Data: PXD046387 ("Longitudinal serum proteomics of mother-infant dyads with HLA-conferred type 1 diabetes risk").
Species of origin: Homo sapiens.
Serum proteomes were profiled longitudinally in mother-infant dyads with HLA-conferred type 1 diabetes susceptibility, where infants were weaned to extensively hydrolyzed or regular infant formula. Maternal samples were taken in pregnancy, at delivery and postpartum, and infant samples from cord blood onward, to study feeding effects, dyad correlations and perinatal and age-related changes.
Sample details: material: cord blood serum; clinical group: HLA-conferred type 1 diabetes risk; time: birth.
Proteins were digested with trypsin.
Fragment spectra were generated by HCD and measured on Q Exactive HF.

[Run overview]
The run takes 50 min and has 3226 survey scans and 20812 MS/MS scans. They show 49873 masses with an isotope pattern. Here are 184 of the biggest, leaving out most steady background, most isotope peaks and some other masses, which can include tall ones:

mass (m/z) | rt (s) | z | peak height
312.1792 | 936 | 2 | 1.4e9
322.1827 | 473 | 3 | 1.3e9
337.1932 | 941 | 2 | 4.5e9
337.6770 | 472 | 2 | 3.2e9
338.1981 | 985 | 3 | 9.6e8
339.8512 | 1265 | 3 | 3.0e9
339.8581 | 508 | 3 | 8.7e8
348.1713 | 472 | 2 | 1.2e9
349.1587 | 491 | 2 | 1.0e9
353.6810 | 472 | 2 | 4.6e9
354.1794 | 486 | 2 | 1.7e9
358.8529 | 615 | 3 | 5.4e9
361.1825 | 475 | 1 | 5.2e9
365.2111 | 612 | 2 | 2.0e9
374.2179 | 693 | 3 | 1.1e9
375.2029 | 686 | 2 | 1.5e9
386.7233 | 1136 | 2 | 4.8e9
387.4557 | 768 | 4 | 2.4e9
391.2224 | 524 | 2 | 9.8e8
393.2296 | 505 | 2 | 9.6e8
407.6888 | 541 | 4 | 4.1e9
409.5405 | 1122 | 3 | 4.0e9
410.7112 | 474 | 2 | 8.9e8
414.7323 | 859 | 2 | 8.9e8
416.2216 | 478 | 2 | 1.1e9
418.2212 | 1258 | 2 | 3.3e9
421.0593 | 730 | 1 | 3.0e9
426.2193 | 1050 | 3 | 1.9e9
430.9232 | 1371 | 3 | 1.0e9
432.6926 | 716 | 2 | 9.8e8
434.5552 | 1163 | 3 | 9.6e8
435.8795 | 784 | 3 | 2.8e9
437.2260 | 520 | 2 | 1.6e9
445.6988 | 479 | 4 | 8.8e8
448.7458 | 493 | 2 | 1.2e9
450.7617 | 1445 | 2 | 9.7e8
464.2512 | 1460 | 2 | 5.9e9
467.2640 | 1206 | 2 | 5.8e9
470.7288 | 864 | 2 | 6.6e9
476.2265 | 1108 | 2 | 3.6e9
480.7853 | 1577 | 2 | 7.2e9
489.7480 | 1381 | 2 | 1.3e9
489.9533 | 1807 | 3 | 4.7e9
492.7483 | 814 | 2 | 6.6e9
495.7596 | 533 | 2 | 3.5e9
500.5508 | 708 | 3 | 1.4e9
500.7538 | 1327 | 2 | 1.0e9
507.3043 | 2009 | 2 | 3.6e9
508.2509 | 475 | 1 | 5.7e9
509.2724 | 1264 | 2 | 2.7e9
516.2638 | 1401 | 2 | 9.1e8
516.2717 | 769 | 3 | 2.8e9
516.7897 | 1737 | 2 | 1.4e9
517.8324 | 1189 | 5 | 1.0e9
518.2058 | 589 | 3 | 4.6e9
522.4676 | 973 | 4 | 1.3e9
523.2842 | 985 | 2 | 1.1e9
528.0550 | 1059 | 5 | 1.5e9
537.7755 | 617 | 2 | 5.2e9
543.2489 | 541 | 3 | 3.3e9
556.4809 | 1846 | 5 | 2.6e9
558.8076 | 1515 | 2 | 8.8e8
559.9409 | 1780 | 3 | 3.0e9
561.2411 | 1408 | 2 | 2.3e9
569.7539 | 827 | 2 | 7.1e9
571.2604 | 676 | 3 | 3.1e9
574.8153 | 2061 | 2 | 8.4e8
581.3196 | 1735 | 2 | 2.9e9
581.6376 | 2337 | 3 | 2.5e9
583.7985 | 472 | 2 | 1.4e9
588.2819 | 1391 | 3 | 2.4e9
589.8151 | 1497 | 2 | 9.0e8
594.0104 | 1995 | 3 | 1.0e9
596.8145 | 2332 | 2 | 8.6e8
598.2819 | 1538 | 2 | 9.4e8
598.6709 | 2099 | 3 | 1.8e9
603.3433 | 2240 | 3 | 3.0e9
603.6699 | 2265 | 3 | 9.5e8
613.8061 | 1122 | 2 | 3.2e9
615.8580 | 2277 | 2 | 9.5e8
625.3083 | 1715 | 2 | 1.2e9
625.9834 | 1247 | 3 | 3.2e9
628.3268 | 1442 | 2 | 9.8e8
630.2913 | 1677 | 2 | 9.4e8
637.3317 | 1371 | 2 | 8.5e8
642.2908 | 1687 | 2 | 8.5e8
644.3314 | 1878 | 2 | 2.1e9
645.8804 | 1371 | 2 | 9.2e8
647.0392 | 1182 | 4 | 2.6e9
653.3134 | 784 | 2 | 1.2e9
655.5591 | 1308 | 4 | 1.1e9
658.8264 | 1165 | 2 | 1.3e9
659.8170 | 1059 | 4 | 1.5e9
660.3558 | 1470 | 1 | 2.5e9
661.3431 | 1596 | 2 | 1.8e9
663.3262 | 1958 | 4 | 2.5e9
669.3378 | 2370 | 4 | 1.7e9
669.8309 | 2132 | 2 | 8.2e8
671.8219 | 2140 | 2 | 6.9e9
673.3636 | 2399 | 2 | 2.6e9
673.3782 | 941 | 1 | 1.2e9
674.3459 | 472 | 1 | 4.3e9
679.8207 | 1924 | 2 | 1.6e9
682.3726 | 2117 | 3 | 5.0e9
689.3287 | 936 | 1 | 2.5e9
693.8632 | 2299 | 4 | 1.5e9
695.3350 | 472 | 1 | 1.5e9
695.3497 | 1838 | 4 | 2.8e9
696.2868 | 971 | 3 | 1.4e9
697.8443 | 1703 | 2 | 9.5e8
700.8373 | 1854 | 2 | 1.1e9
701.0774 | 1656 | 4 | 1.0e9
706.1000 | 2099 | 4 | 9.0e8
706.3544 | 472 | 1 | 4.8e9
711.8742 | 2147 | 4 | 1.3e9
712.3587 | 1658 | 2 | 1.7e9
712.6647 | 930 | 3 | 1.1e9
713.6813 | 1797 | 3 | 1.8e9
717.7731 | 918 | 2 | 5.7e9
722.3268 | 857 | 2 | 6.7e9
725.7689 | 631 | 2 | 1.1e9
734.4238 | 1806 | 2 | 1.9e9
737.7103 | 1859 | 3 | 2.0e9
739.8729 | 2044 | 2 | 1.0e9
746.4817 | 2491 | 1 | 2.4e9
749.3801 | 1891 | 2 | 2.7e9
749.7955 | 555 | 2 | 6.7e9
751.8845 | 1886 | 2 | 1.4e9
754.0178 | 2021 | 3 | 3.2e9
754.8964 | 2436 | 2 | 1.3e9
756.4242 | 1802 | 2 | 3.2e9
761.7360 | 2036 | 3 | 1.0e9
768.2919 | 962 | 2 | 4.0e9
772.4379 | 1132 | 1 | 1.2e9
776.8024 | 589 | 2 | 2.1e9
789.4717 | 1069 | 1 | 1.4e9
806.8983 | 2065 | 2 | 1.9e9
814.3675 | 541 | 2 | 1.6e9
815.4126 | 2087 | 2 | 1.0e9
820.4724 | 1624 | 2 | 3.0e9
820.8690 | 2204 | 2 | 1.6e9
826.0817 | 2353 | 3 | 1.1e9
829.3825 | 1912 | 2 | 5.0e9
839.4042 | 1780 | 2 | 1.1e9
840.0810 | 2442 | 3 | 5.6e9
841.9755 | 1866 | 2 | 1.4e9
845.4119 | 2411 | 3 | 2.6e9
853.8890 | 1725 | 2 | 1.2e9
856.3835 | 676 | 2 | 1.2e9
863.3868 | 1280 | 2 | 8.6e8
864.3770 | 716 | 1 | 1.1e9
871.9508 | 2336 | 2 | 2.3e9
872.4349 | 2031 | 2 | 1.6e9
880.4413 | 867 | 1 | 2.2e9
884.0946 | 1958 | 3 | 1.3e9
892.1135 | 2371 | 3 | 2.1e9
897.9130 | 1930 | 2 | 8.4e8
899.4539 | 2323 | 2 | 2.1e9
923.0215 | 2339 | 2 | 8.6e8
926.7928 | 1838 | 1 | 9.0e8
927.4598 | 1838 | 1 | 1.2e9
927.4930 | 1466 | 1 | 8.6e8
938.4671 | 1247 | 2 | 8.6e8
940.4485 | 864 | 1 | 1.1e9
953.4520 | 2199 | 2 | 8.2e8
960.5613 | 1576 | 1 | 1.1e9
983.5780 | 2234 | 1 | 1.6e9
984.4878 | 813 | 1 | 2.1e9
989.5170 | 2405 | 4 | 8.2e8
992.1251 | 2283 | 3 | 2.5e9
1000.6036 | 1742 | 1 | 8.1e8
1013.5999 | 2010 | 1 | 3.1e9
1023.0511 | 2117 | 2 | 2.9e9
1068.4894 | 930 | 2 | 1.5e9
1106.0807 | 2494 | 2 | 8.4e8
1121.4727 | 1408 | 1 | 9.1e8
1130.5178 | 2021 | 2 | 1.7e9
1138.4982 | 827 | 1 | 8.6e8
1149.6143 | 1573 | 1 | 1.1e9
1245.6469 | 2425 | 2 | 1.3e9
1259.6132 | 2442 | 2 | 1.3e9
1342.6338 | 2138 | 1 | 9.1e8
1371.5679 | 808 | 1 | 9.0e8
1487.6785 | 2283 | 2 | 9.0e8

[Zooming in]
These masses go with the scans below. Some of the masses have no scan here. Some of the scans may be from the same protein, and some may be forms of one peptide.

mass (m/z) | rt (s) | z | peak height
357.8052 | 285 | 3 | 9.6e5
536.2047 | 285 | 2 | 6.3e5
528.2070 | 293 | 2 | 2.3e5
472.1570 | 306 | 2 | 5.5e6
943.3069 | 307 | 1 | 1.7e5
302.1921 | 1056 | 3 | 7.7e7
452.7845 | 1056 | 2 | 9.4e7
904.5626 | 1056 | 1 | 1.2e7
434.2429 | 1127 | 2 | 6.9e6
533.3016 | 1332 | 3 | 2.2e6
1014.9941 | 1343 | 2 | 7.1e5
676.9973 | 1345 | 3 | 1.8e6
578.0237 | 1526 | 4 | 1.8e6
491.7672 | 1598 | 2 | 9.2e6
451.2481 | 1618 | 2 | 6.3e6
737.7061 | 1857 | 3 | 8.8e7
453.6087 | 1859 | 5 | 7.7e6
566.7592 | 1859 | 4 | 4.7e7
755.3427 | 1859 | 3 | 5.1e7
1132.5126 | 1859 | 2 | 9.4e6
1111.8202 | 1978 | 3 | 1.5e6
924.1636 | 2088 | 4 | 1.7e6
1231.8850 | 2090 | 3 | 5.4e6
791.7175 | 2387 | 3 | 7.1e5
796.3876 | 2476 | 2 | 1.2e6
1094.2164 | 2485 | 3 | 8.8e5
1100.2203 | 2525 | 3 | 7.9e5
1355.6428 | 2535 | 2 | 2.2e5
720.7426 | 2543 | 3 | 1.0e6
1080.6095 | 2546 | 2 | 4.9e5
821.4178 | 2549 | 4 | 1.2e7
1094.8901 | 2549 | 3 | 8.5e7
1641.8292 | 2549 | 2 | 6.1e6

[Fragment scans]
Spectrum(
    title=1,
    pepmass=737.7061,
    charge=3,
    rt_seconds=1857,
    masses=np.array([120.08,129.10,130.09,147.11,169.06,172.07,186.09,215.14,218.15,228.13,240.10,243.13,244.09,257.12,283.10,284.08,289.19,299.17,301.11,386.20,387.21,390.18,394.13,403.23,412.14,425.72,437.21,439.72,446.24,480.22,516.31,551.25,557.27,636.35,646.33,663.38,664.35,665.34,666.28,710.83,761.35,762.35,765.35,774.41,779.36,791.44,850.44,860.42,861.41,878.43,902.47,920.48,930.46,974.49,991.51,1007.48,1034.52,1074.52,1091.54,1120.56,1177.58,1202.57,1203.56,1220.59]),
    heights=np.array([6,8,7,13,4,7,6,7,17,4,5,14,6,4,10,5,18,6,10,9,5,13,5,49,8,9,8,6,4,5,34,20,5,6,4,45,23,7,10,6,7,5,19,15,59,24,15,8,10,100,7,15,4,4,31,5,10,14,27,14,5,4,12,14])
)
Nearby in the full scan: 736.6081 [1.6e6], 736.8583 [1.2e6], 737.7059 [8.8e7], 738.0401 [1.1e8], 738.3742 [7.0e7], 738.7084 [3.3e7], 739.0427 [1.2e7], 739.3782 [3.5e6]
Peptide matches:
1. LGEHNIDVLEGNEQFINAAK (confidence 99%)
Annotation: immonium F = 120.08, y_1-H2O = 129.10, y_1-NH3 = 130.09, y_1 = 147.11, internal GN = 172.07, internal NA = 186.09, internal LE-CO = 215.14, y_2 = 218.15, internal NI = 228.13, internal LE = 243.13, internal NE = 244.09, internal NAA = 257.12, internal EGN-H2O = 283.10, y_3 = 289.19, internal INA = 299.17, internal EGN = 301.11, y_4-NH3 = 386.20, b_7 2+ = 390.18, y_4 = 403.23, b_4 = 437.21, b_8 2+ = 439.72, internal FINA = 446.24, internal HNID = 480.22, y_5 = 516.31, b_5 = 551.25, y_6 = 663.38, b_13 2+ = 710.83, b_7-H2O = 761.35, y_7-NH3 = 774.41, b_7 = 779.36, y_7 = 791.44, a_8 = 850.44, b_8-H2O = 860.42, b_8-NH3 = 861.41, b_8 = 878.43, y_8-H2O = 902.47, y_8 = 920.48, b_9-NH3 = 974.49, b_9 = 991.51, y_9 = 1034.52, y_10-NH3 = 1074.52, y_10 = 1091.54, b_10 = 1120.56, b_11 = 1177.58, y_11-H2O = 1202.57, y_11-NH3 = 1203.56, y_11 = 1220.59

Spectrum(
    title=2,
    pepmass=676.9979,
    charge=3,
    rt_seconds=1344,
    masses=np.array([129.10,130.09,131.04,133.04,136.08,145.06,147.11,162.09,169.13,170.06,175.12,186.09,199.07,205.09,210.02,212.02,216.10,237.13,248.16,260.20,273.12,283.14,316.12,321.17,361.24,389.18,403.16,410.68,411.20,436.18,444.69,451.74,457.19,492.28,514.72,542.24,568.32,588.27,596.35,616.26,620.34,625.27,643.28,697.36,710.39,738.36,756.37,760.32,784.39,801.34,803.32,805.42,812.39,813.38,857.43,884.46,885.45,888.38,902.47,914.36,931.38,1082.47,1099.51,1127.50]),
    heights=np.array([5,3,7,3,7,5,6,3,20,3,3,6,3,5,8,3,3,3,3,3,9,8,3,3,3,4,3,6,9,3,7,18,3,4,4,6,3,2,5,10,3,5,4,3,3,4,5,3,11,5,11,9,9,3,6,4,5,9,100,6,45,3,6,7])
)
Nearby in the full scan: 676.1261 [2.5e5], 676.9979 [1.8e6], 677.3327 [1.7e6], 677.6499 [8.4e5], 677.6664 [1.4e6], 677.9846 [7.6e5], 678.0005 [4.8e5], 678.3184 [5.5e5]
Peptide matches:
1. [+43.0058]-SGQSEDRQPVPGQQMTLK (confidence 85%)
2. another sequence or form (confidence 15%)
Annotation: y_1-H2O = 129.10, y_1-NH3 = 130.09, b_1 = 131.04, y_1 = 147.11, b_2-H2O = 170.06, internal GQ = 186.09, internal QS = 216.10, y_2 = 260.20, internal GQS = 273.12, internal PGQ = 283.14, y_3 = 361.24, b_4 = 403.16, internal PGQQ = 411.20, y_8 2+ = 451.74, b_8-H2O 2+ = 457.19, y_4 = 492.28, b_9 2+ = 514.72, internal PGQQM = 542.24, y_5 = 620.34, internal PGQQMT = 643.28, b_7 = 803.32, y_7 = 805.42, y_15 2+ = 857.43, y_8-H2O = 884.46, y_8-NH3 = 885.45, y_8 = 902.47, b_8-NH3 = 914.36, b_8 = 931.38, a_10 = 1099.51, b_10 = 1127.50

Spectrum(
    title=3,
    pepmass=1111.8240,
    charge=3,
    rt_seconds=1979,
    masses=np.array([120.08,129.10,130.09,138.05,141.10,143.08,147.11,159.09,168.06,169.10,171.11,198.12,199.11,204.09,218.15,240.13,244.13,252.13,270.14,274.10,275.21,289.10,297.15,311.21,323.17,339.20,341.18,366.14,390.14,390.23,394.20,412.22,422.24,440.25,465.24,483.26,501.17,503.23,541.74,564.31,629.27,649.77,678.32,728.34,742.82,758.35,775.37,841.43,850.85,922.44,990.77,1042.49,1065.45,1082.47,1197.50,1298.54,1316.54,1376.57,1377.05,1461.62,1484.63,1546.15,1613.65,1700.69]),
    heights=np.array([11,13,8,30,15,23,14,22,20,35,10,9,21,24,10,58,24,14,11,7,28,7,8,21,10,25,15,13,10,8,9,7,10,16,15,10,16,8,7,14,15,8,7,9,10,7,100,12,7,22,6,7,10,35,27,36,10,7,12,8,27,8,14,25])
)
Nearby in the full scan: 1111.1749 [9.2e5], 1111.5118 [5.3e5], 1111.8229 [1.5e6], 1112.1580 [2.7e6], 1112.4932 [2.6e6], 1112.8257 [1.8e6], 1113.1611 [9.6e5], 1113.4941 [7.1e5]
Peptide matches: unassigned

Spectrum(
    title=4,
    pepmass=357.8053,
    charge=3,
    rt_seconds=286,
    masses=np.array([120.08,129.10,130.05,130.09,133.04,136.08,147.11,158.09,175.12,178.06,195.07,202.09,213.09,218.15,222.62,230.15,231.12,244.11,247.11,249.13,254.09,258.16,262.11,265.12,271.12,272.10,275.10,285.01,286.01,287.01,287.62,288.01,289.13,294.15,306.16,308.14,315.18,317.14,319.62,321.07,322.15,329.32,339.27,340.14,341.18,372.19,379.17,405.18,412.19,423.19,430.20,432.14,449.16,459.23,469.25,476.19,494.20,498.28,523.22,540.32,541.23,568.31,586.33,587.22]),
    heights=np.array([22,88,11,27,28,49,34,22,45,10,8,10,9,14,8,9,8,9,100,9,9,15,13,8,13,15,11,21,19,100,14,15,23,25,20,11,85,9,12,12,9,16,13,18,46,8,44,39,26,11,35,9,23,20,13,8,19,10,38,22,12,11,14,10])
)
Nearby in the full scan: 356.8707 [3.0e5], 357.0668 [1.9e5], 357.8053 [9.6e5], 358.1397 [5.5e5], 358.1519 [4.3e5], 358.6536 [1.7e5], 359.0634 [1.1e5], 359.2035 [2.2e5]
Peptide matches:
1. KC[+57.0215]C[+57.0215]EDGM[+15.9949]R (confidence 99%)
Annotation: immonium C(cam) = 133.04, y_1-NH3 = 158.09, y_1 = 175.12, y_2-CH4SO = 258.16, b_2-H2O = 271.12, b_2-NH3 = 272.10, b_2 = 289.13, y_3-CH4SO = 315.18, y_2 = 322.15, y_3 = 379.17, y_4-CH4SO = 430.20, b_3-NH3 = 432.14, b_3 = 449.16, y_4-H2O = 476.19, y_4 = 494.20

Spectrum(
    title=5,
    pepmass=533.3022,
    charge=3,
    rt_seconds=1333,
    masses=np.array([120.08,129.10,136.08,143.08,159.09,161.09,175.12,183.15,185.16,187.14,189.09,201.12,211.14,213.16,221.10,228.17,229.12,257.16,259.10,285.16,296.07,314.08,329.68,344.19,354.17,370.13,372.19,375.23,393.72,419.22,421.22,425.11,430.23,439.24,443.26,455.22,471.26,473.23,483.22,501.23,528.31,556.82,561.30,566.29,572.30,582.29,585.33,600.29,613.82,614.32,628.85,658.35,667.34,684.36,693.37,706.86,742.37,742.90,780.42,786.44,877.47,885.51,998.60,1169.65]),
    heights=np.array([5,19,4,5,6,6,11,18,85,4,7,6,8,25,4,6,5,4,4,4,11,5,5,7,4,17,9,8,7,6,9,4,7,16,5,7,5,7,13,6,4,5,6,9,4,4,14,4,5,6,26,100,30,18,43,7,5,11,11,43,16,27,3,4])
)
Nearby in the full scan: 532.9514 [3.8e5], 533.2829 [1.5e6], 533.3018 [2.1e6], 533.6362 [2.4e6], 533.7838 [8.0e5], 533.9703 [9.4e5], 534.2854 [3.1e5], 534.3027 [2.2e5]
Peptide matches:
1. IVEEERNP[+15.9949]LKNIK (confidence 35%)
2. another sequence or form (confidence 65%)
Annotation: y_1-H2O = 129.10, a_2 = 185.16, b_2 = 213.16, b_5 = 600.29, y_10 2+ = 628.85, y_11-H2O 2+ = 684.36, y_11 2+ = 693.37, y_12 2+ = 742.90, y_8 = 998.60

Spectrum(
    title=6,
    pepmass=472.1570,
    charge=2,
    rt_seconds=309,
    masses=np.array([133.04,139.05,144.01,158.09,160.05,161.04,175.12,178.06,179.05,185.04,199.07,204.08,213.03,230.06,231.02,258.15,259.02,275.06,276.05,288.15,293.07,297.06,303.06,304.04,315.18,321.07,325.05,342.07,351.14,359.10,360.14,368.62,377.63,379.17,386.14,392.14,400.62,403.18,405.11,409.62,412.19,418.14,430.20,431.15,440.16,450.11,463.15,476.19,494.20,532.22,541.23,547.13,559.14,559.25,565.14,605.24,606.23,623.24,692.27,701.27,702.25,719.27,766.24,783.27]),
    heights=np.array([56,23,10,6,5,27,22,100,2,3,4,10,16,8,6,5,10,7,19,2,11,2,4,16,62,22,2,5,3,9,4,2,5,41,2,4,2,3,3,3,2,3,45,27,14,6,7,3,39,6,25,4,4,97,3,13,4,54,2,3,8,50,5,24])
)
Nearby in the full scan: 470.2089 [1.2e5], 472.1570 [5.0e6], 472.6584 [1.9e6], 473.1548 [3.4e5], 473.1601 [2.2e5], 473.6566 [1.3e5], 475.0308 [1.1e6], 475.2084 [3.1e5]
Compared with scan 4, this peptide measures about 128.09 Da lighter. Shared peaks include that scan's y_1, y_3 and y_4. Shifted by that mass: that scan's b_3 to 321.07 (b_2 here).
Peptide matches:
1. C[+57.0215]C[+57.0215]EDGM[+15.9949]R (confidence 99%)
Annotation: a_1 = 133.04, y_1-NH3 = 158.09, y_1 = 175.12, y_2-CH4SO = 258.15, a_2 = 293.07, b_2-H2O = 303.06, y_3-CH4SO = 315.18, b_2 = 321.07, y_6-CH4SO 2+ = 360.14, y_3 = 379.17, y_6 2+ = 392.14, internal C[+57.0215]ED = 405.11, y_4-CH4SO = 430.20, precursor-CH4SO 2+ = 440.16, b_3 = 450.11, precursor-H2O 2+ = 463.15, y_4-H2O = 476.19, y_4 = 494.20, b_4-H2O = 547.13, y_5-CH4SO = 559.25, b_4 = 565.14, y_5-H2O = 605.24, y_5 = 623.24, y_6-CH4SO = 719.27, y_6-NH3 = 766.24, y_6 = 783.27

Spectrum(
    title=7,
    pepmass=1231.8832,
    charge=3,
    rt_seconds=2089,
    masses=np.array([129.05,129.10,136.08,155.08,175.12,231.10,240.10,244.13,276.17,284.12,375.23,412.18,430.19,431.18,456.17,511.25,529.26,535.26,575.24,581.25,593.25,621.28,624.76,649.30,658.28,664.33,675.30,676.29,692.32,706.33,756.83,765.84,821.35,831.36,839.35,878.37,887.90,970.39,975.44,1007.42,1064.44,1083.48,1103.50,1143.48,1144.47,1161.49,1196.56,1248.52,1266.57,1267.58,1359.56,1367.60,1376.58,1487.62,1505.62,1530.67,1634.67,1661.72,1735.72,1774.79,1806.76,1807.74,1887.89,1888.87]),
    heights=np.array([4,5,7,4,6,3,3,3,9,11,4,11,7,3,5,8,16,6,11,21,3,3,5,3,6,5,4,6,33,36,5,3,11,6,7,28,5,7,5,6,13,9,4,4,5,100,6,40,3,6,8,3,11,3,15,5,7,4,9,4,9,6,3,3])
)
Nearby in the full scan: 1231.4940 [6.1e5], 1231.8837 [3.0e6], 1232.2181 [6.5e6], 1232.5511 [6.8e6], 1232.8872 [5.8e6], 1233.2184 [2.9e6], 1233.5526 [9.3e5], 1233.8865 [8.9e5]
Peptide matches:
1. ADDKVYPGEQYTYMLLATEEQSPGEGDGNC[+57.0215]VTR (confidence 99%)
Annotation: immonium Y = 136.08, internal PG = 155.08, y_1 = 175.12, internal TE = 231.10, internal DK = 244.13, y_2 = 276.17, internal PGE = 284.12, y_3 = 375.23, b_4-H2O = 412.18, b_4 = 430.19, y_8-NH3 2+ = 431.18, internal PGEGD = 456.17, b_5-H2O = 511.25, b_5 = 529.26, y_4 = 535.26, internal PGEQY = 575.24, y_11 2+ = 581.25, y_12 2+ = 624.76, y_5 = 649.30, a_6 = 664.33, b_6-NH3 = 675.30, internal PGEQYT = 676.29, b_6 = 692.32, y_6 = 706.33, b_13-H2O 2+ = 756.83, b_13 2+ = 765.84, y_7 = 821.35, b_14 2+ = 831.36, y_8 = 878.37, b_15 2+ = 887.90, b_9 = 975.44, y_9 = 1007.42, y_10 = 1064.44, b_10 = 1103.50, y_11-H2O = 1143.48, y_11-NH3 = 1144.47, y_11 = 1161.49, y_12 = 1248.52, b_11 = 1266.57, y_13-NH3 = 1359.56, b_12 = 1367.60, y_13 = 1376.58, y_14-H2O = 1487.62, y_14 = 1505.62, b_13 = 1530.67, y_15 = 1634.67, y_16 = 1735.72, b_15 = 1774.79, y_17 = 1806.76

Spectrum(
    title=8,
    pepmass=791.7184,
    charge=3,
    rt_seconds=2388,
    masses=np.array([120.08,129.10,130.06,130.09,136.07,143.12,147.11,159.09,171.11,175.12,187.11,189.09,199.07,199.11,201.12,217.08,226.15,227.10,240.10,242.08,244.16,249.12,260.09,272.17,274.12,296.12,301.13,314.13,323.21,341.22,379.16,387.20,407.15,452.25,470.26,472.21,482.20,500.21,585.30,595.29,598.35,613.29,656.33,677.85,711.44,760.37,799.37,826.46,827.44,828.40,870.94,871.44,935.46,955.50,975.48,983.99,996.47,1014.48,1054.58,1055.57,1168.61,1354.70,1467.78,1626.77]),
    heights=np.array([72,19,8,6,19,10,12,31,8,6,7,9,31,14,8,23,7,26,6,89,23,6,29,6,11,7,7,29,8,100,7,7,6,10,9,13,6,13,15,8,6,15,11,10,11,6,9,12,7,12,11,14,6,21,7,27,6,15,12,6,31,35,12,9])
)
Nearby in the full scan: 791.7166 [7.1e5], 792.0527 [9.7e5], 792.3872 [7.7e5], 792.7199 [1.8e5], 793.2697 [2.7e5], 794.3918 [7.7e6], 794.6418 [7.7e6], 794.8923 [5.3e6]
Peptide matches:
1. [+43.0058]-SEFPESWLWNVEDLKEPPK (confidence 85%)
2. another sequence or form (confidence 15%)
Annotation: immonium F = 120.08, y_1-H2O = 129.10, y_1-NH3 = 130.09, y_1 = 147.11, immonium W = 159.09, y_3 2+ = 171.11, internal ES-CO = 189.09, internal ES-H2O = 199.07, internal PE-CO = 199.11, internal ES = 217.08, y_2-H2O = 226.15, internal PE = 227.10, b_2-H2O = 242.08, y_2 = 244.16, b_2 = 260.09, internal SW = 274.12, internal PES-H2O = 296.12, internal WN = 301.13, internal PES = 314.13, y_3-H2O = 323.21, y_3 = 341.22, a_3 = 379.16, internal SWL = 387.20, b_3 = 407.15, y_4-H2O = 452.25, y_4 = 470.26, internal PESW = 500.21, y_5 = 598.35, internal PESWL = 613.29, y_16 3+ = 656.33, y_11 2+ = 677.85, y_6 = 711.44, y_7 = 826.46, y_13 2+ = 827.44, y_14 2+ = 870.94, y_14 2+ isotope = 871.44, y_15 2+ = 935.46, y_8 = 955.50, y_16-NH3 2+ = 975.48, y_16 2+ = 983.99, y_9 = 1054.58, y_10 = 1168.61, y_11 = 1354.70, y_12 = 1467.78

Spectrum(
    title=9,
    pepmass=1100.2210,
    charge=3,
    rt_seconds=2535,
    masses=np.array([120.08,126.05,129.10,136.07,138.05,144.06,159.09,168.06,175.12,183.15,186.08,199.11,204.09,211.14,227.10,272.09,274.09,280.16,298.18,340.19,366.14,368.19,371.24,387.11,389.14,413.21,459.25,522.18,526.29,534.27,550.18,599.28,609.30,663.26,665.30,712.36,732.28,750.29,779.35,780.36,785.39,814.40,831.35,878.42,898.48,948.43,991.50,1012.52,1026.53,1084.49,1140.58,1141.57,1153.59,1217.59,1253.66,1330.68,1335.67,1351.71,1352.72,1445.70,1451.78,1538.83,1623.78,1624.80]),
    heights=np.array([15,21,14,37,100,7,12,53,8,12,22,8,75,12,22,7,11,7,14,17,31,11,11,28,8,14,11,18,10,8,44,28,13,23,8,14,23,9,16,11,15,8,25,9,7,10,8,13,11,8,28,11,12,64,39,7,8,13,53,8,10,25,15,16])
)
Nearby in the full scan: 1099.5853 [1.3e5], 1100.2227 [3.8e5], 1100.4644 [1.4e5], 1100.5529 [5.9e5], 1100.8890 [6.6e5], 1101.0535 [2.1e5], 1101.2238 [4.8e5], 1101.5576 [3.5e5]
Peptide matches:
1. QDSLSSQNQLGVLPLSWDIPELVNMGQW[+15.9949]K (confidence 30%)
2. QDSLSSQNQLGVLPLSWDIPELVNM[+15.9949]GQWK (confidence 5%)
3. another sequence or form (confidence 65%)
Annotation, taking the likeliest candidate: y_1-H2O = 129.10, immonium W = 159.09, y_4 = 534.27, y_10 2+ = 609.30, y_5 = 665.30, y_6 = 779.35, y_7 = 878.42, y_8 = 991.50, y_17-H2O 2+ = 1012.52, b_10-NH3 = 1084.49, y_10 = 1217.59, y_11 = 1330.68, y_12 = 1445.70

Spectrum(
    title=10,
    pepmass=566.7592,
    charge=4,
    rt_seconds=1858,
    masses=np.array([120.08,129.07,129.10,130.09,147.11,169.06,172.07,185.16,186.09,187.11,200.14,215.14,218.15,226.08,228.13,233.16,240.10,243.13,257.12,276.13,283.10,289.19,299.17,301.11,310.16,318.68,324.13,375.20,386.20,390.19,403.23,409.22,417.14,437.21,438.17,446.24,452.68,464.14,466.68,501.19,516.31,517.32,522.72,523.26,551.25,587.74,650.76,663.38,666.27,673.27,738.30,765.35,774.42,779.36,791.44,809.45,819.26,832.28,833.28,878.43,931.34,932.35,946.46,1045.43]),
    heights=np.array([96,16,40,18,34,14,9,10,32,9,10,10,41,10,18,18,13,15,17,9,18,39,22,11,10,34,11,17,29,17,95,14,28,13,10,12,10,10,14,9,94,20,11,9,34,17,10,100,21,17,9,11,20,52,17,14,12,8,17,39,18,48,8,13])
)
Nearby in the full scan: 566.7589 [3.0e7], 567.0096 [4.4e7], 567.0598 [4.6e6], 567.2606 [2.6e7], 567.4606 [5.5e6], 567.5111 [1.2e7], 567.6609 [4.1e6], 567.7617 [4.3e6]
Relative to scan 1, the neutral mass is about 52.91 Da heavier. The peaks in common include that scan's b_5, y_1, y_2, y_3, y_4, y_5, y_6 and y_7. Shifted by that mass: scan 1's b_7 to 832.28, b_8 to 931.34.
Peptide matches:
1. LGEHNIDVLEGNEQFINAAK and an iron(III) ion in place of three protons (+52.911 Da), position not fixed by the fragments (confidence 90%)
Annotation: immonium F = 120.08, y_1-H2O = 129.10, y_1-NH3 = 130.09, y_1 = 147.11, internal GN = 172.07, internal NA = 186.09, y_2-H2O = 200.14, internal LE-CO = 215.14, y_2 = 218.15, internal NI = 228.13, internal LE = 243.13, internal NAA = 257.12, b_5 2+ = 276.13, internal EGN-H2O = 283.10, y_3 = 289.19, internal INA = 299.17, internal EGN = 301.11, internal GEH = 324.13, internal FIN = 375.20, y_4-NH3 = 386.20, y_4 = 403.23, a_4 = 409.22, b_4 = 437.21, internal GEHN = 438.17, internal FINA = 446.24, y_5 = 516.31, b_9 2+ = 522.72, b_5 = 551.25, y_6 = 663.38, y_7 = 791.44, b_7 = 832.28, b_8 = 931.34

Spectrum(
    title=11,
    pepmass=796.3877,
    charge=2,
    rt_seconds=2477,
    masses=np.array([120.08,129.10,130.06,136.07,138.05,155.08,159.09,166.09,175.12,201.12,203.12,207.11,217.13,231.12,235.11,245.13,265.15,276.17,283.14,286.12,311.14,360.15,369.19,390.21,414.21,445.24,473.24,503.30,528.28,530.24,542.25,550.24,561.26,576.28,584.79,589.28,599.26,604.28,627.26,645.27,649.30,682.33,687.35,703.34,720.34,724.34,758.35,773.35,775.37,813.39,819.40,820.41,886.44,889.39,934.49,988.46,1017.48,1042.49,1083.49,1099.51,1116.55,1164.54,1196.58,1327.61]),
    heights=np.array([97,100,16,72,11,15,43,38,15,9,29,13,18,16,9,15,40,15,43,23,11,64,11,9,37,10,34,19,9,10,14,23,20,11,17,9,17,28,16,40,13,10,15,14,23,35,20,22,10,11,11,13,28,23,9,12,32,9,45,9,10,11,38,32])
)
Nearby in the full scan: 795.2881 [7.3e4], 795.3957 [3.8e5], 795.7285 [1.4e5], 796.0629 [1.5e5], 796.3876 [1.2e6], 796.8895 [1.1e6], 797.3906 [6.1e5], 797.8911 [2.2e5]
Peptide matches:
1. YFKPGMPFDLMVF (confidence 99%)
Annotation: immonium F = 120.08, immonium Y = 136.07, y_1 = 166.09, y_2 = 265.15, a_2 = 283.14, internal PGM = 286.12, b_2 = 311.14, internal PFD = 360.15, internal KPGM = 414.21, internal PFDL = 473.24, internal PGMPF = 530.24, b_9 2+ = 542.25, b_5-NH3 = 576.28, internal PFDLM = 604.28, internal PGMPFD = 645.27, internal PFDLMV = 703.34, b_6 = 724.34, b_9 = 1083.49, b_10 = 1196.58, b_11 = 1327.61

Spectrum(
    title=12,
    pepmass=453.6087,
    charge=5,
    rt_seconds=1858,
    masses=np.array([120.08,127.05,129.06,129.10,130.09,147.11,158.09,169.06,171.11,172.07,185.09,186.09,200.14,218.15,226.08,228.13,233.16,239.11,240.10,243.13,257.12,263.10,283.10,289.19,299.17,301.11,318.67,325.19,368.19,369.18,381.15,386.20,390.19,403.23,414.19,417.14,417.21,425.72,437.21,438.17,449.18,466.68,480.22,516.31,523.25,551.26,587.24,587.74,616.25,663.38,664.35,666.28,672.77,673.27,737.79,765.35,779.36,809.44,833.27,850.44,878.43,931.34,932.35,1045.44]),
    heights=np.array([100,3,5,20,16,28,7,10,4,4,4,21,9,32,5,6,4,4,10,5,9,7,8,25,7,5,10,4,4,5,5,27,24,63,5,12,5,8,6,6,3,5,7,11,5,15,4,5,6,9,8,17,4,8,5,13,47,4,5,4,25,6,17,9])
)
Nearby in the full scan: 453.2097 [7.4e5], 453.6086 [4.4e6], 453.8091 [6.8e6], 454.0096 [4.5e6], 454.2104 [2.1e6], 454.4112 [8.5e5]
The same neutral mass and time as scan 10, whose b_4, b_5, b_8, y_2, y_3, y_4, y_5 and y_6 recur. So this is probably the same peptide, although on its own this scan gives no match.
Peptide matches: unassigned

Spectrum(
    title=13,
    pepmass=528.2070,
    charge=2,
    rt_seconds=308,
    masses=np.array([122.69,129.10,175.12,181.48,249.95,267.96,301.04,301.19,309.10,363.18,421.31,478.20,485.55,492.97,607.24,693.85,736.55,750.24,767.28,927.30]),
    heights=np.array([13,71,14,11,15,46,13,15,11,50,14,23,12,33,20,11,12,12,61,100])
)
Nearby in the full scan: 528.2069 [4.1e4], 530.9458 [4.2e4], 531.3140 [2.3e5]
Against scan 4, this peptide measures about 15.99 Da lighter. Recurring here: scan 4's y_1. Moved by the same mass: scan 4's y_3 to 363.18, y_4 to 478.20.
Peptide matches:
1. KC[+57.0215]C[+57.0215]EDGMR (confidence 99%)
Annotation: y_1 = 175.12, y_3 = 363.18, y_4 = 478.20, y_5 = 607.24, b_6 = 750.24, y_6 = 767.28, y_7 = 927.30

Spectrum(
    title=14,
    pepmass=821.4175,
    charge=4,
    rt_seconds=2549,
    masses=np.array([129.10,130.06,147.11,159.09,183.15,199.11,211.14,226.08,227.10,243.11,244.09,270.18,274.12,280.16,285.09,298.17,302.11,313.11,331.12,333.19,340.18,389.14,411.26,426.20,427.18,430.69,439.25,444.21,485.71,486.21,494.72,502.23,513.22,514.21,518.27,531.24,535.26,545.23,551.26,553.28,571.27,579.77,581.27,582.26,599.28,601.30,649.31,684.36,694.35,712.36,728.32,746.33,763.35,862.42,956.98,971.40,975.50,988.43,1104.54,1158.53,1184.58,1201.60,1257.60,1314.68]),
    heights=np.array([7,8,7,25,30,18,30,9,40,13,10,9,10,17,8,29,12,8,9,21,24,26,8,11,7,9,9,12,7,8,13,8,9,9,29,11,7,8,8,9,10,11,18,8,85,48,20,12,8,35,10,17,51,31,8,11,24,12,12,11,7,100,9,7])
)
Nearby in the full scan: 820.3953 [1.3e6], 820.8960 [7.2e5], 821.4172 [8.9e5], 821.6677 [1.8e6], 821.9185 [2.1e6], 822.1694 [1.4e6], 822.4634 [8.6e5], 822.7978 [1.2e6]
Peptide matches:
1. QDSLSSQNQLGVLPLSWDIPELVNMGQWK (confidence 99%)
Annotation: y_1-H2O = 129.10, y_1 = 147.11, immonium W = 159.09, internal LP-CO = 183.15, internal PE-CO = 199.11, internal LP = 211.14, b_2-H2O = 226.08, internal PE = 227.10, internal QN = 243.11, b_2 = 244.09, internal LGV = 270.18, internal SW = 274.12, internal PLS-H2O = 280.16, internal PLS = 298.17, internal WD = 302.11, b_3-H2O = 313.11, b_3 = 331.12, y_2 = 333.19, internal IPE = 340.18, internal SWD = 389.14, internal LPLS = 411.26, b_4-H2O = 426.20, b_4-NH3 = 427.18, internal PELV = 439.25, b_4 = 444.21, internal LSWD = 502.23, b_5-H2O = 513.22, b_5-NH3 = 514.21, y_4 = 518.27, b_5 = 531.24, internal PLSWD = 599.28, y_10 2+ = 601.30, y_5 = 649.31, internal PLSWDI = 712.36, b_7-H2O = 728.32, b_7 = 746.33, y_6 = 763.35, y_7 = 862.42, y_16 2+ = 956.98, b_9-NH3 = 971.40, y_8 = 975.50, b_9 = 988.43, y_9 = 1104.54, b_11 = 1158.53, y_10-NH3 = 1184.58, y_10 = 1201.60, b_12 = 1257.60, y_11 = 1314.68

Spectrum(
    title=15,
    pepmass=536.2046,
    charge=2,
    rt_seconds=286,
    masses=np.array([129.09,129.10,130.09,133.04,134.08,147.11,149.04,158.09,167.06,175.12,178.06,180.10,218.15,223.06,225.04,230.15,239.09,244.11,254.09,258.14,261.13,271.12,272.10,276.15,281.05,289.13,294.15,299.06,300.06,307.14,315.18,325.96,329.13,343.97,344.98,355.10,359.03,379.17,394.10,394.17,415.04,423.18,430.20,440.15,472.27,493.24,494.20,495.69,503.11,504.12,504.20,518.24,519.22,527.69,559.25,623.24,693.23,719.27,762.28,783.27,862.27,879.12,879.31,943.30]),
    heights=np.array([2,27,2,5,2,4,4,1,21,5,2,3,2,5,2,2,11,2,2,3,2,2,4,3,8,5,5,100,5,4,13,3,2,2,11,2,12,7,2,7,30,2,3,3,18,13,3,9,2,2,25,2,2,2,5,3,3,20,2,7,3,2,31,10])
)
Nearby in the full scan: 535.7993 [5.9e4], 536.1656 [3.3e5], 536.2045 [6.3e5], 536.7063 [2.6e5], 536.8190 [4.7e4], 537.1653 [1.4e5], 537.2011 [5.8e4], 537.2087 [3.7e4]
Same neutral mass as scan 4, in a different charge state and at about the same time. Recurring here: that scan's b_2, y_1, y_3 and y_4.
Peptide matches:
1. KC[+57.0215]C[+57.0215]EDGM[+15.9949]R (confidence 90%)
Annotation: immonium C(cam) = 133.04, y_1-NH3 = 158.09, y_1 = 175.12, y_4-NH3 2+ = 239.09, b_2-H2O = 271.12, b_2-NH3 = 272.10, b_2 = 289.13, y_3-CH4SO = 315.18, y_3 = 379.17, y_4-CH4SO = 430.20, y_4 = 494.20, precursor-CH4SO 2+ = 504.20, precursor-NH3 2+ = 527.69, y_5-CH4SO = 559.25, y_5 = 623.24, b_5 = 693.23, y_6-CH4SO = 719.27, y_6 = 783.27, y_7-CH4SO = 879.31, y_7 = 943.30

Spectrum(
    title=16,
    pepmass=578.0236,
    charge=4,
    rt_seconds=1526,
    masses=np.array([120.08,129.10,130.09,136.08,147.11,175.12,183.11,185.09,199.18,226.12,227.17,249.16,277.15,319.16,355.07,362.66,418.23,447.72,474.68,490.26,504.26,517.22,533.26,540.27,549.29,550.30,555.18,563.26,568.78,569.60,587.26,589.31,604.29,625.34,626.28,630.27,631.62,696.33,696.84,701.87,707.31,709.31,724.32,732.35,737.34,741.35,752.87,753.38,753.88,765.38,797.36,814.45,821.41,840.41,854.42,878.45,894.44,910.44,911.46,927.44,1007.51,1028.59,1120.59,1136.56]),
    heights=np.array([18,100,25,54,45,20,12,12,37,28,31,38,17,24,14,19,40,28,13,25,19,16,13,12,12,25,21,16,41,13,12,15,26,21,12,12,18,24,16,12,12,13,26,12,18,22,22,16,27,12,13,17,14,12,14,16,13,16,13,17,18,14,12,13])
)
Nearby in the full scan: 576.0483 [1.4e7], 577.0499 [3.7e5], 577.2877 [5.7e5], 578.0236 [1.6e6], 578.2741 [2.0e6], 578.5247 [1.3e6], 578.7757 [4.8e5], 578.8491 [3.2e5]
Peptide matches: no confident match

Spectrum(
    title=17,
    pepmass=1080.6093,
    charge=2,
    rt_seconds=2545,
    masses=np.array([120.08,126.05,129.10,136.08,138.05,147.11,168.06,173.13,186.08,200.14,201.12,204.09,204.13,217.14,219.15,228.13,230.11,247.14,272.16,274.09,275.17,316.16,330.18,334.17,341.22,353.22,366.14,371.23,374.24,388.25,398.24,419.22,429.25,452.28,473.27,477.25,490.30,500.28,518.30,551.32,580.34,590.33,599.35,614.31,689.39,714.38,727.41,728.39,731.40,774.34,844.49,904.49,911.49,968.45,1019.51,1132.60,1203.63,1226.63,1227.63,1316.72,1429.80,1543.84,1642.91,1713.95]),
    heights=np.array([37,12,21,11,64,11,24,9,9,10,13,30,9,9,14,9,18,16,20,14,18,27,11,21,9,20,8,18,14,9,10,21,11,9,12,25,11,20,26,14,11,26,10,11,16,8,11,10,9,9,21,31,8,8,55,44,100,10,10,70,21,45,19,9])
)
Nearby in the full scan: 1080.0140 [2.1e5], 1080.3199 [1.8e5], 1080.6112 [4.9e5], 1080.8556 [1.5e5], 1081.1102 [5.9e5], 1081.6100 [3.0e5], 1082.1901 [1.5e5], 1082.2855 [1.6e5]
Peptide matches:
1. VFSLAVNLIAIDSQVLCGAVK (confidence 99%)
Annotation: immonium F = 120.08, y_1-H2O = 129.10, y_1 = 147.11, internal SL-CO = 173.13, internal NL-CO = 200.14, internal SL = 201.12, a_2 = 219.15, internal NL = 228.13, b_2 = 247.14, internal SLA = 272.16, b_3-H2O = 316.16, b_3 = 334.17, internal NLI = 341.22, internal SLAV = 371.23, y_4 = 374.24, internal LAVN = 398.24, b_4-H2O = 429.25, y_5 = 477.25, a_5 = 490.30, b_5-H2O = 500.28, b_5 = 518.30, y_6 = 590.33, b_6-H2O = 599.35, y_7 = 689.39, b_7-NH3 = 714.38, b_7 = 731.40, b_8 = 844.49, y_9 = 904.49, y_10 = 1019.51, y_11 = 1132.60, y_12 = 1203.63, y_13 = 1316.72, y_14 = 1429.80, y_15 = 1543.84, y_16 = 1642.91, y_17 = 1713.95

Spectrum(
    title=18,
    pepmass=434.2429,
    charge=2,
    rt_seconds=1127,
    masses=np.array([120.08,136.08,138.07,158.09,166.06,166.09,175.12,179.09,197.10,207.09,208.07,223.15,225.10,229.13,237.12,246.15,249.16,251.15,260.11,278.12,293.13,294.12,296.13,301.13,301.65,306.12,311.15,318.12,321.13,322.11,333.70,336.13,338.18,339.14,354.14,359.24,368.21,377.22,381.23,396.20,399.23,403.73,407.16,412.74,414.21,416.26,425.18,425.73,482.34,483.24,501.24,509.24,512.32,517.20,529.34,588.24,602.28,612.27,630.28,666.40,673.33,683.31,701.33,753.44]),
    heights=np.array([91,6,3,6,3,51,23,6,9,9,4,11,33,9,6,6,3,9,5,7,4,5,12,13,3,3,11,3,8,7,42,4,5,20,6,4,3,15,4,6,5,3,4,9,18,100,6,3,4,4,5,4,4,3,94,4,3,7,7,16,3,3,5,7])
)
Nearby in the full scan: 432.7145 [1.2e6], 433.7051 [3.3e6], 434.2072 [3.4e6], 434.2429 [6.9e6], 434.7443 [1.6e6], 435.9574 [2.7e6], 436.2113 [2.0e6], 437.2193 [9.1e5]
Peptide matches:
1. [+43.0058]-ASHLGLAR (confidence 90%)
Annotation: y_1-NH3 = 158.09, y_1 = 175.12, internal SH-CO = 197.10, internal SH-H2O = 207.09, internal HL-CO = 223.15, internal SH = 225.10, y_2-NH3 = 229.13, y_2 = 246.15, internal HL = 251.15, a_3 = 311.15, b_3-H2O = 321.13, y_6 2+ = 333.70, b_7-H2O 2+ = 338.18, b_3 = 339.14, y_3 = 359.24, y_7-H2O 2+ = 368.21, y_7 2+ = 377.22, y_4-NH3 = 399.23, y_4 = 416.26, precursor-NH3 2+ = 425.73, b_5 = 509.24, y_5-NH3 = 512.32, y_5 = 529.34, y_6 = 666.40, y_7 = 753.44

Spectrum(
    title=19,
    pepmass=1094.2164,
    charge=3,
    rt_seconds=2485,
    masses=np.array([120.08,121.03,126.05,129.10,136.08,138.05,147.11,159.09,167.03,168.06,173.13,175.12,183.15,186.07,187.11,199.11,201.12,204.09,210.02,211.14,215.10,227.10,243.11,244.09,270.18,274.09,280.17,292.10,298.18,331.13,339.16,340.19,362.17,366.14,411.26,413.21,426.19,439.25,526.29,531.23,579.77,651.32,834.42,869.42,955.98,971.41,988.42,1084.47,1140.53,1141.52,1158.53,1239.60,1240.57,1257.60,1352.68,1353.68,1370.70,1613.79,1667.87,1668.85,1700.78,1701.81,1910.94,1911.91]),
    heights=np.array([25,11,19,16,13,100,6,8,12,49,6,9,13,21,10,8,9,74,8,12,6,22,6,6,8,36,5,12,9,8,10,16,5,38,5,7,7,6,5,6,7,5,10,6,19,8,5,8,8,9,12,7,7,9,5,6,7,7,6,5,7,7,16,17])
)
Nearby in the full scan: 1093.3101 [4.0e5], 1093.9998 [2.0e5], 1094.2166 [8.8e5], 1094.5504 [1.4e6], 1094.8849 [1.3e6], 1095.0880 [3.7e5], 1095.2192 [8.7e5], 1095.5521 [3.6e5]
Peptide matches:
1. QDSLSSQNQLGVLPLSWD[-18.0106]IPELVNM[+15.9949]GQWK (confidence 20%)
2. QDSLSSQNQLGVLPLSWDIPE[-18.0106]LVNM[+15.9949]GQWK (confidence 5%)
3. another sequence or form (confidence 75%)
Annotation, taking the likeliest candidate: y_1-H2O = 129.10, y_1 = 147.11, immonium W = 159.09, b_2 = 244.09, internal LGV = 270.18, internal PLS-H2O = 280.17, internal PLS = 298.18, b_3 = 331.13, internal IPE = 340.19, internal LPLS = 411.26, internal NQLG = 413.21, b_4-H2O = 426.19, internal PELV = 439.25, b_5 = 531.23, y_16 2+ = 955.98, b_9-NH3 = 971.41, b_9 = 988.42, b_10-NH3 = 1084.47, b_11-H2O = 1140.53, b_11-NH3 = 1141.52, b_11 = 1158.53, b_12-H2O = 1239.60, b_12-NH3 = 1240.57, b_12 = 1257.60, b_13-H2O = 1352.68, b_13-NH3 = 1353.68, b_13 = 1370.70, y_13 = 1613.79, b_16 = 1667.87, y_14 = 1700.78, y_16 = 1910.94

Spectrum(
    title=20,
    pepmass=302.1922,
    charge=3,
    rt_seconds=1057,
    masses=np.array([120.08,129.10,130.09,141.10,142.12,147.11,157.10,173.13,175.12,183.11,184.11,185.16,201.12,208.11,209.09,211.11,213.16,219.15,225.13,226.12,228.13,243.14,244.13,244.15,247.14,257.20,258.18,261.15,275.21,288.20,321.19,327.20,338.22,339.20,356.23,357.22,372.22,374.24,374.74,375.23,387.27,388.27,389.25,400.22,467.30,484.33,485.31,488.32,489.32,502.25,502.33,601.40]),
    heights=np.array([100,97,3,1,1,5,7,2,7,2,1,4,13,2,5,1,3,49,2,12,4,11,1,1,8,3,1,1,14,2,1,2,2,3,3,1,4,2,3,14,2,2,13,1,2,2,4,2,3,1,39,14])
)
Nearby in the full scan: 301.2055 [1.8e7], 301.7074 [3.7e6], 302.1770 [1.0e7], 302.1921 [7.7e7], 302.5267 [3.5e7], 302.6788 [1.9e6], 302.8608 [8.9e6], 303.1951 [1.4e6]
Peptide matches:
1. GVFVLNKK (confidence 99%)
Annotation: immonium F = 120.08, a_2 = 129.10, y_1-NH3 = 130.09, y_1 = 147.11, b_2 = 157.10, internal VL-CO = 185.16, internal VL = 213.16, internal VF-CO = 219.15, internal LN = 228.13, internal NK = 243.14, internal VF = 247.14, y_2-H2O = 257.20, y_2-NH3 = 258.18, y_2 = 275.21, internal VLN = 327.20, internal LNK = 356.23, y_3-NH3 = 372.22, y_6 2+ = 374.74, y_3 = 389.25, y_4-NH3 = 485.31, y_4 = 502.33, y_5 = 601.40

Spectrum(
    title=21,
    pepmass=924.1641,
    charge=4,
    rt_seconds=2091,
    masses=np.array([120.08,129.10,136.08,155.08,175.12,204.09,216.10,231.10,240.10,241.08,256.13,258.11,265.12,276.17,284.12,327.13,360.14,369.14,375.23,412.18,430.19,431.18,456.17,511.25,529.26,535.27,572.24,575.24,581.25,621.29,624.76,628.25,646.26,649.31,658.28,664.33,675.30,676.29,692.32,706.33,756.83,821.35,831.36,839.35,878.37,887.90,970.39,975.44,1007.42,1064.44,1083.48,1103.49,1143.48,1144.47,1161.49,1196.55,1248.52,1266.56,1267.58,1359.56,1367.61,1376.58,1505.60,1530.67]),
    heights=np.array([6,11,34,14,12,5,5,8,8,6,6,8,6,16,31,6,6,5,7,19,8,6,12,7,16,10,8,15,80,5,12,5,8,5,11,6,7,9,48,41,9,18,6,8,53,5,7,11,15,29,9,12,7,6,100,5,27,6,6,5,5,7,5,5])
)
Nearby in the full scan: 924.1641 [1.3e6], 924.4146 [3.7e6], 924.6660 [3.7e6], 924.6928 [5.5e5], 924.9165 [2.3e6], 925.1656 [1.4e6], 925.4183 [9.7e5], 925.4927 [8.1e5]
Same neutral mass as scan 7, in a different charge state and at about the same time. Recurring here: scan 7's y_8, y_9, y_10, y_11, y_11 2+, y_12, y_12 2+ and y_13.
Peptide matches:
1. ADDKVYPGEQYTYMLLATEEQSPGEGDGNC[+57.0215]VTR (confidence 99%)
Annotation: immonium Y = 136.08, internal PG = 155.08, y_1 = 175.12, internal QS = 216.10, internal TE = 231.10, internal EQ-H2O = 240.10, b_5-H2O 2+ = 256.13, internal EQ = 258.11, internal YT = 265.12, y_2 = 276.17, internal PGE = 284.12, internal TEE = 360.14, y_3 = 375.23, b_4-H2O = 412.18, b_4 = 430.19, y_8-NH3 2+ = 431.18, internal PGEGD = 456.17, b_5-H2O = 511.25, b_5 = 529.26, y_4 = 535.27, y_11-H2O 2+ = 572.24, y_11 2+ = 581.25, y_12 2+ = 624.76, y_5 = 649.31, a_6 = 664.33, b_6-NH3 = 675.30, internal PGEQYT = 676.29, b_6 = 692.32, y_6 = 706.33, b_13-H2O 2+ = 756.83, y_7 = 821.35, b_14 2+ = 831.36, y_8 = 878.37, b_15 2+ = 887.90, b_9 = 975.44, y_9 = 1007.42, y_10 = 1064.44, b_10 = 1103.49, y_11-H2O = 1143.48, y_11-NH3 = 1144.47, y_11 = 1161.49, y_12 = 1248.52, b_11 = 1266.56, y_13-NH3 = 1359.56, b_12 = 1367.61, y_13 = 1376.58, b_13 = 1530.67

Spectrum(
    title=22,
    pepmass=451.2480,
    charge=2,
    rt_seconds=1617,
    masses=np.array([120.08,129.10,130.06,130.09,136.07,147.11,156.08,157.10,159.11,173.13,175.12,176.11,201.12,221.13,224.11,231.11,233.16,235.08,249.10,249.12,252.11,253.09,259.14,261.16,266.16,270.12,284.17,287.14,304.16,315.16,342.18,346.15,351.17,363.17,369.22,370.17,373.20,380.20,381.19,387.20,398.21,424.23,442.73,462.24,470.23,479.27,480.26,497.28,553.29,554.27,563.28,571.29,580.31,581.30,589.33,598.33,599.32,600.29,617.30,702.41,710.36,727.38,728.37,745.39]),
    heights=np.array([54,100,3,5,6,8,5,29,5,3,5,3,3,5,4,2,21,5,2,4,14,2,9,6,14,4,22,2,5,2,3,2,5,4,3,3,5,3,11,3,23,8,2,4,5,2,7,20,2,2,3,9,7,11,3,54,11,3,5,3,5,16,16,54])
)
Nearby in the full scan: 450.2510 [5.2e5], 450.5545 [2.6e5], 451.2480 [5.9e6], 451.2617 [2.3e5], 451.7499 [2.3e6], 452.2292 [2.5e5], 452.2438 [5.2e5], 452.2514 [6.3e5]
Peptide matches:
1. [+43.0058]-IFTVNHK (confidence 85%)
2. another sequence or form (confidence 15%)
Annotation: immonium F = 120.08, a_1 = 129.10, y_1-NH3 = 130.09, y_1 = 147.11, b_1 = 157.10, internal TV-CO = 173.13, internal TV = 201.12, internal FT-CO = 221.13, internal NH-CO = 224.11, internal FT-H2O = 231.11, internal FT = 249.12, internal NH = 252.11, y_2-H2O = 266.16, y_2 = 284.17, b_2 = 304.16, internal TVN = 315.16, internal VNH = 351.17, y_6 2+ = 373.20, y_3-H2O = 380.20, y_3-NH3 = 381.19, b_3-H2O = 387.20, y_3 = 398.21, precursor-NH3 2+ = 442.73, internal FTVN = 462.24, y_4-H2O = 479.27, y_4 = 497.28, y_5-H2O = 580.31, y_5-NH3 = 581.30, y_5 = 598.33, y_6-H2O = 727.38, y_6-NH3 = 728.37, y_6 = 745.39

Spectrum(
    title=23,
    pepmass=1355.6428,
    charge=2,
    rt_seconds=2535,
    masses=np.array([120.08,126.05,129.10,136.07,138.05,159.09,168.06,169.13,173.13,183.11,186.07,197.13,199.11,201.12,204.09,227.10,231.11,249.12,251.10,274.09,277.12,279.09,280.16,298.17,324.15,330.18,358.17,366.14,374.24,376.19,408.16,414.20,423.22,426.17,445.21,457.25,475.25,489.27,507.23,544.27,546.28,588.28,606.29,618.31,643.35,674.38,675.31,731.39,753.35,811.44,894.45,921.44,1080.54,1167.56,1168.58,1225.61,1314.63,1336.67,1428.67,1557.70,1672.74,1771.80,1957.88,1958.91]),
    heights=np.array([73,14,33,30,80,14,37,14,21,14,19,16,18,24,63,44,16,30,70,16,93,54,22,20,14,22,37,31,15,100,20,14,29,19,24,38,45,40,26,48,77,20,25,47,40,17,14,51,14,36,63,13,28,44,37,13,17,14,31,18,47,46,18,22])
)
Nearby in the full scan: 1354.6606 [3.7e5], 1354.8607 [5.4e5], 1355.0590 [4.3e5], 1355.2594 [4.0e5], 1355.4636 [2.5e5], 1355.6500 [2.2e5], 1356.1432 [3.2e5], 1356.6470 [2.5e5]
Peptide matches:
1. EFVVMFSVVDENFSWYLEDNIK (confidence 99%)
Annotation: immonium F = 120.08, y_1-H2O = 129.10, immonium Y = 136.07, immonium W = 159.09, internal VM = 231.11, a_2 = 249.12, b_2 = 277.12, b_3-H2O = 358.17, y_3 = 374.24, b_3 = 376.19, b_4-H2O = 457.25, b_4 = 475.25, y_4 = 489.27, b_5-H2O = 588.28, b_5 = 606.29, y_5 = 618.31, y_6 = 731.39, b_6 = 753.35, y_7 = 894.45, b_8-H2O = 921.44, y_8 = 1080.54, y_9 = 1167.56, y_10 = 1314.63, y_11 = 1428.67, y_12 = 1557.70, y_13 = 1672.74, y_14 = 1771.80, y_16 = 1957.88

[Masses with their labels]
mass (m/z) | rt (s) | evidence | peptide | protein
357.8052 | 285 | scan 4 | KC[+57.0215]C[+57.0215]EDGM[+15.9949]R | C3
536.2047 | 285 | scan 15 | KC[+57.0215]C[+57.0215]EDGM[+15.9949]R | C3
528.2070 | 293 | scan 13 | KC[+57.0215]C[+57.0215]EDGMR | C3
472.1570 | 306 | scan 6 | C[+57.0215]C[+57.0215]EDGM[+15.9949]R | C3
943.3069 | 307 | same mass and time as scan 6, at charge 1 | C[+57.0215]C[+57.0215]EDGM[+15.9949]R | C3
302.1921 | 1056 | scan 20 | GVFVLNKK | C3
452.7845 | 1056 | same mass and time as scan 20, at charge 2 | GVFVLNKK | C3
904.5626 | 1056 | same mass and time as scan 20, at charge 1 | GVFVLNKK | C3
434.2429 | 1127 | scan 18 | [+43.0058]-ASHLGLAR | C3
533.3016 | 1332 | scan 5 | IVEEERNP[+15.9949]LKNIK (only a guess) | AKAP14, if the peptide is right
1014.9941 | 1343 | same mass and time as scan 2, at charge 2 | [+43.0058]-SGQSEDRQPVPGQQMTLK | C3
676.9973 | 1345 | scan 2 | [+43.0058]-SGQSEDRQPVPGQQMTLK | C3
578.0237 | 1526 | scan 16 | unassigned | -
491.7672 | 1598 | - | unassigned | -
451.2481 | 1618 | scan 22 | [+43.0058]-IFTVNHK | C3
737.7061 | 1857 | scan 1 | LGEHNIDVLEGNEQFINAAK | Trypsin (P00761) of Sus scrofa, a contaminant
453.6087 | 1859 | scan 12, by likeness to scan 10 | LGEHNIDVLEGNEQFINAAK + an iron(III) ion in place of three protons (+52.911 Da) (site open) | Trypsin (P00761) of Sus scrofa, a contaminant
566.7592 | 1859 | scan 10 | LGEHNIDVLEGNEQFINAAK + an iron(III) ion in place of three protons (+52.911 Da) (site open) | Trypsin (P00761) of Sus scrofa, a contaminant
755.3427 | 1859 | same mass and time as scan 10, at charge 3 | LGEHNIDVLEGNEQFINAAK with an iron(III) ion in place of three protons (+52.911 Da) (unlocalised) | Trypsin (P00761) of Sus scrofa, a contaminant
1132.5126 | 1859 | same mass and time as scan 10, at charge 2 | LGEHNIDVLEGNEQFINAAK + an iron(III) ion in place of three protons (+52.911 Da) (site open) | Trypsin (P00761) of Sus scrofa, a contaminant
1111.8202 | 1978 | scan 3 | unassigned | -
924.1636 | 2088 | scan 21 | ADDKVYPGEQYTYMLLATEEQSPGEGDGNC[+57.0215]VTR | CP
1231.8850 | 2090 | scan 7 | ADDKVYPGEQYTYMLLATEEQSPGEGDGNC[+57.0215]VTR | CP
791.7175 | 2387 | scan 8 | [+43.0058]-SEFPESWLWNVEDLKEPPK | C3
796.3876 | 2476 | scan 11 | YFKPGMPFDLMVF | C3
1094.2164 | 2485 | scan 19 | QDSLSSQNQLGVLPLSWD[-18.0106]IPELVNM[+15.9949]GQWK (only a guess) | C3, if the peptide is right
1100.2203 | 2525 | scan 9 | QDSLSSQNQLGVLPLSWDIPELVNMGQW[+15.9949]K (only a guess) | C3, if the peptide is right
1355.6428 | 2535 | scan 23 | EFVVMFSVVDENFSWYLEDNIK | CP
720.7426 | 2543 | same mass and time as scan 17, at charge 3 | VFSLAVNLIAIDSQVLCGAVK | C3
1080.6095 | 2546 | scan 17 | VFSLAVNLIAIDSQVLCGAVK | C3
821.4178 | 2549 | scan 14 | QDSLSSQNQLGVLPLSWDIPELVNMGQWK | C3
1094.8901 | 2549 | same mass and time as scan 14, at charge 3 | QDSLSSQNQLGVLPLSWDIPELVNMGQWK | C3
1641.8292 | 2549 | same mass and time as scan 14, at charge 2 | QDSLSSQNQLGVLPLSWDIPELVNMGQWK | C3

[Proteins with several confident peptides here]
- Scans 2, 4, 6, 8, 11, 13, 14, 15, 17, 18, 20 and 22: 10 peptides of Complement C3 (C3, P01024). These scans cover residues 149-155, 177-205, 363-375, 567-584, 601-608, 692-699, 741-748, 765-783 and 1085-1105 of its 1663 residues. Scans 9 and 19 may belong here too.
- Scans 7, 21 and 23: 2 peptides of Ceruloplasmin (CP, P00450). These scans cover residues 145-177 and 216-237 of its 1065 residues.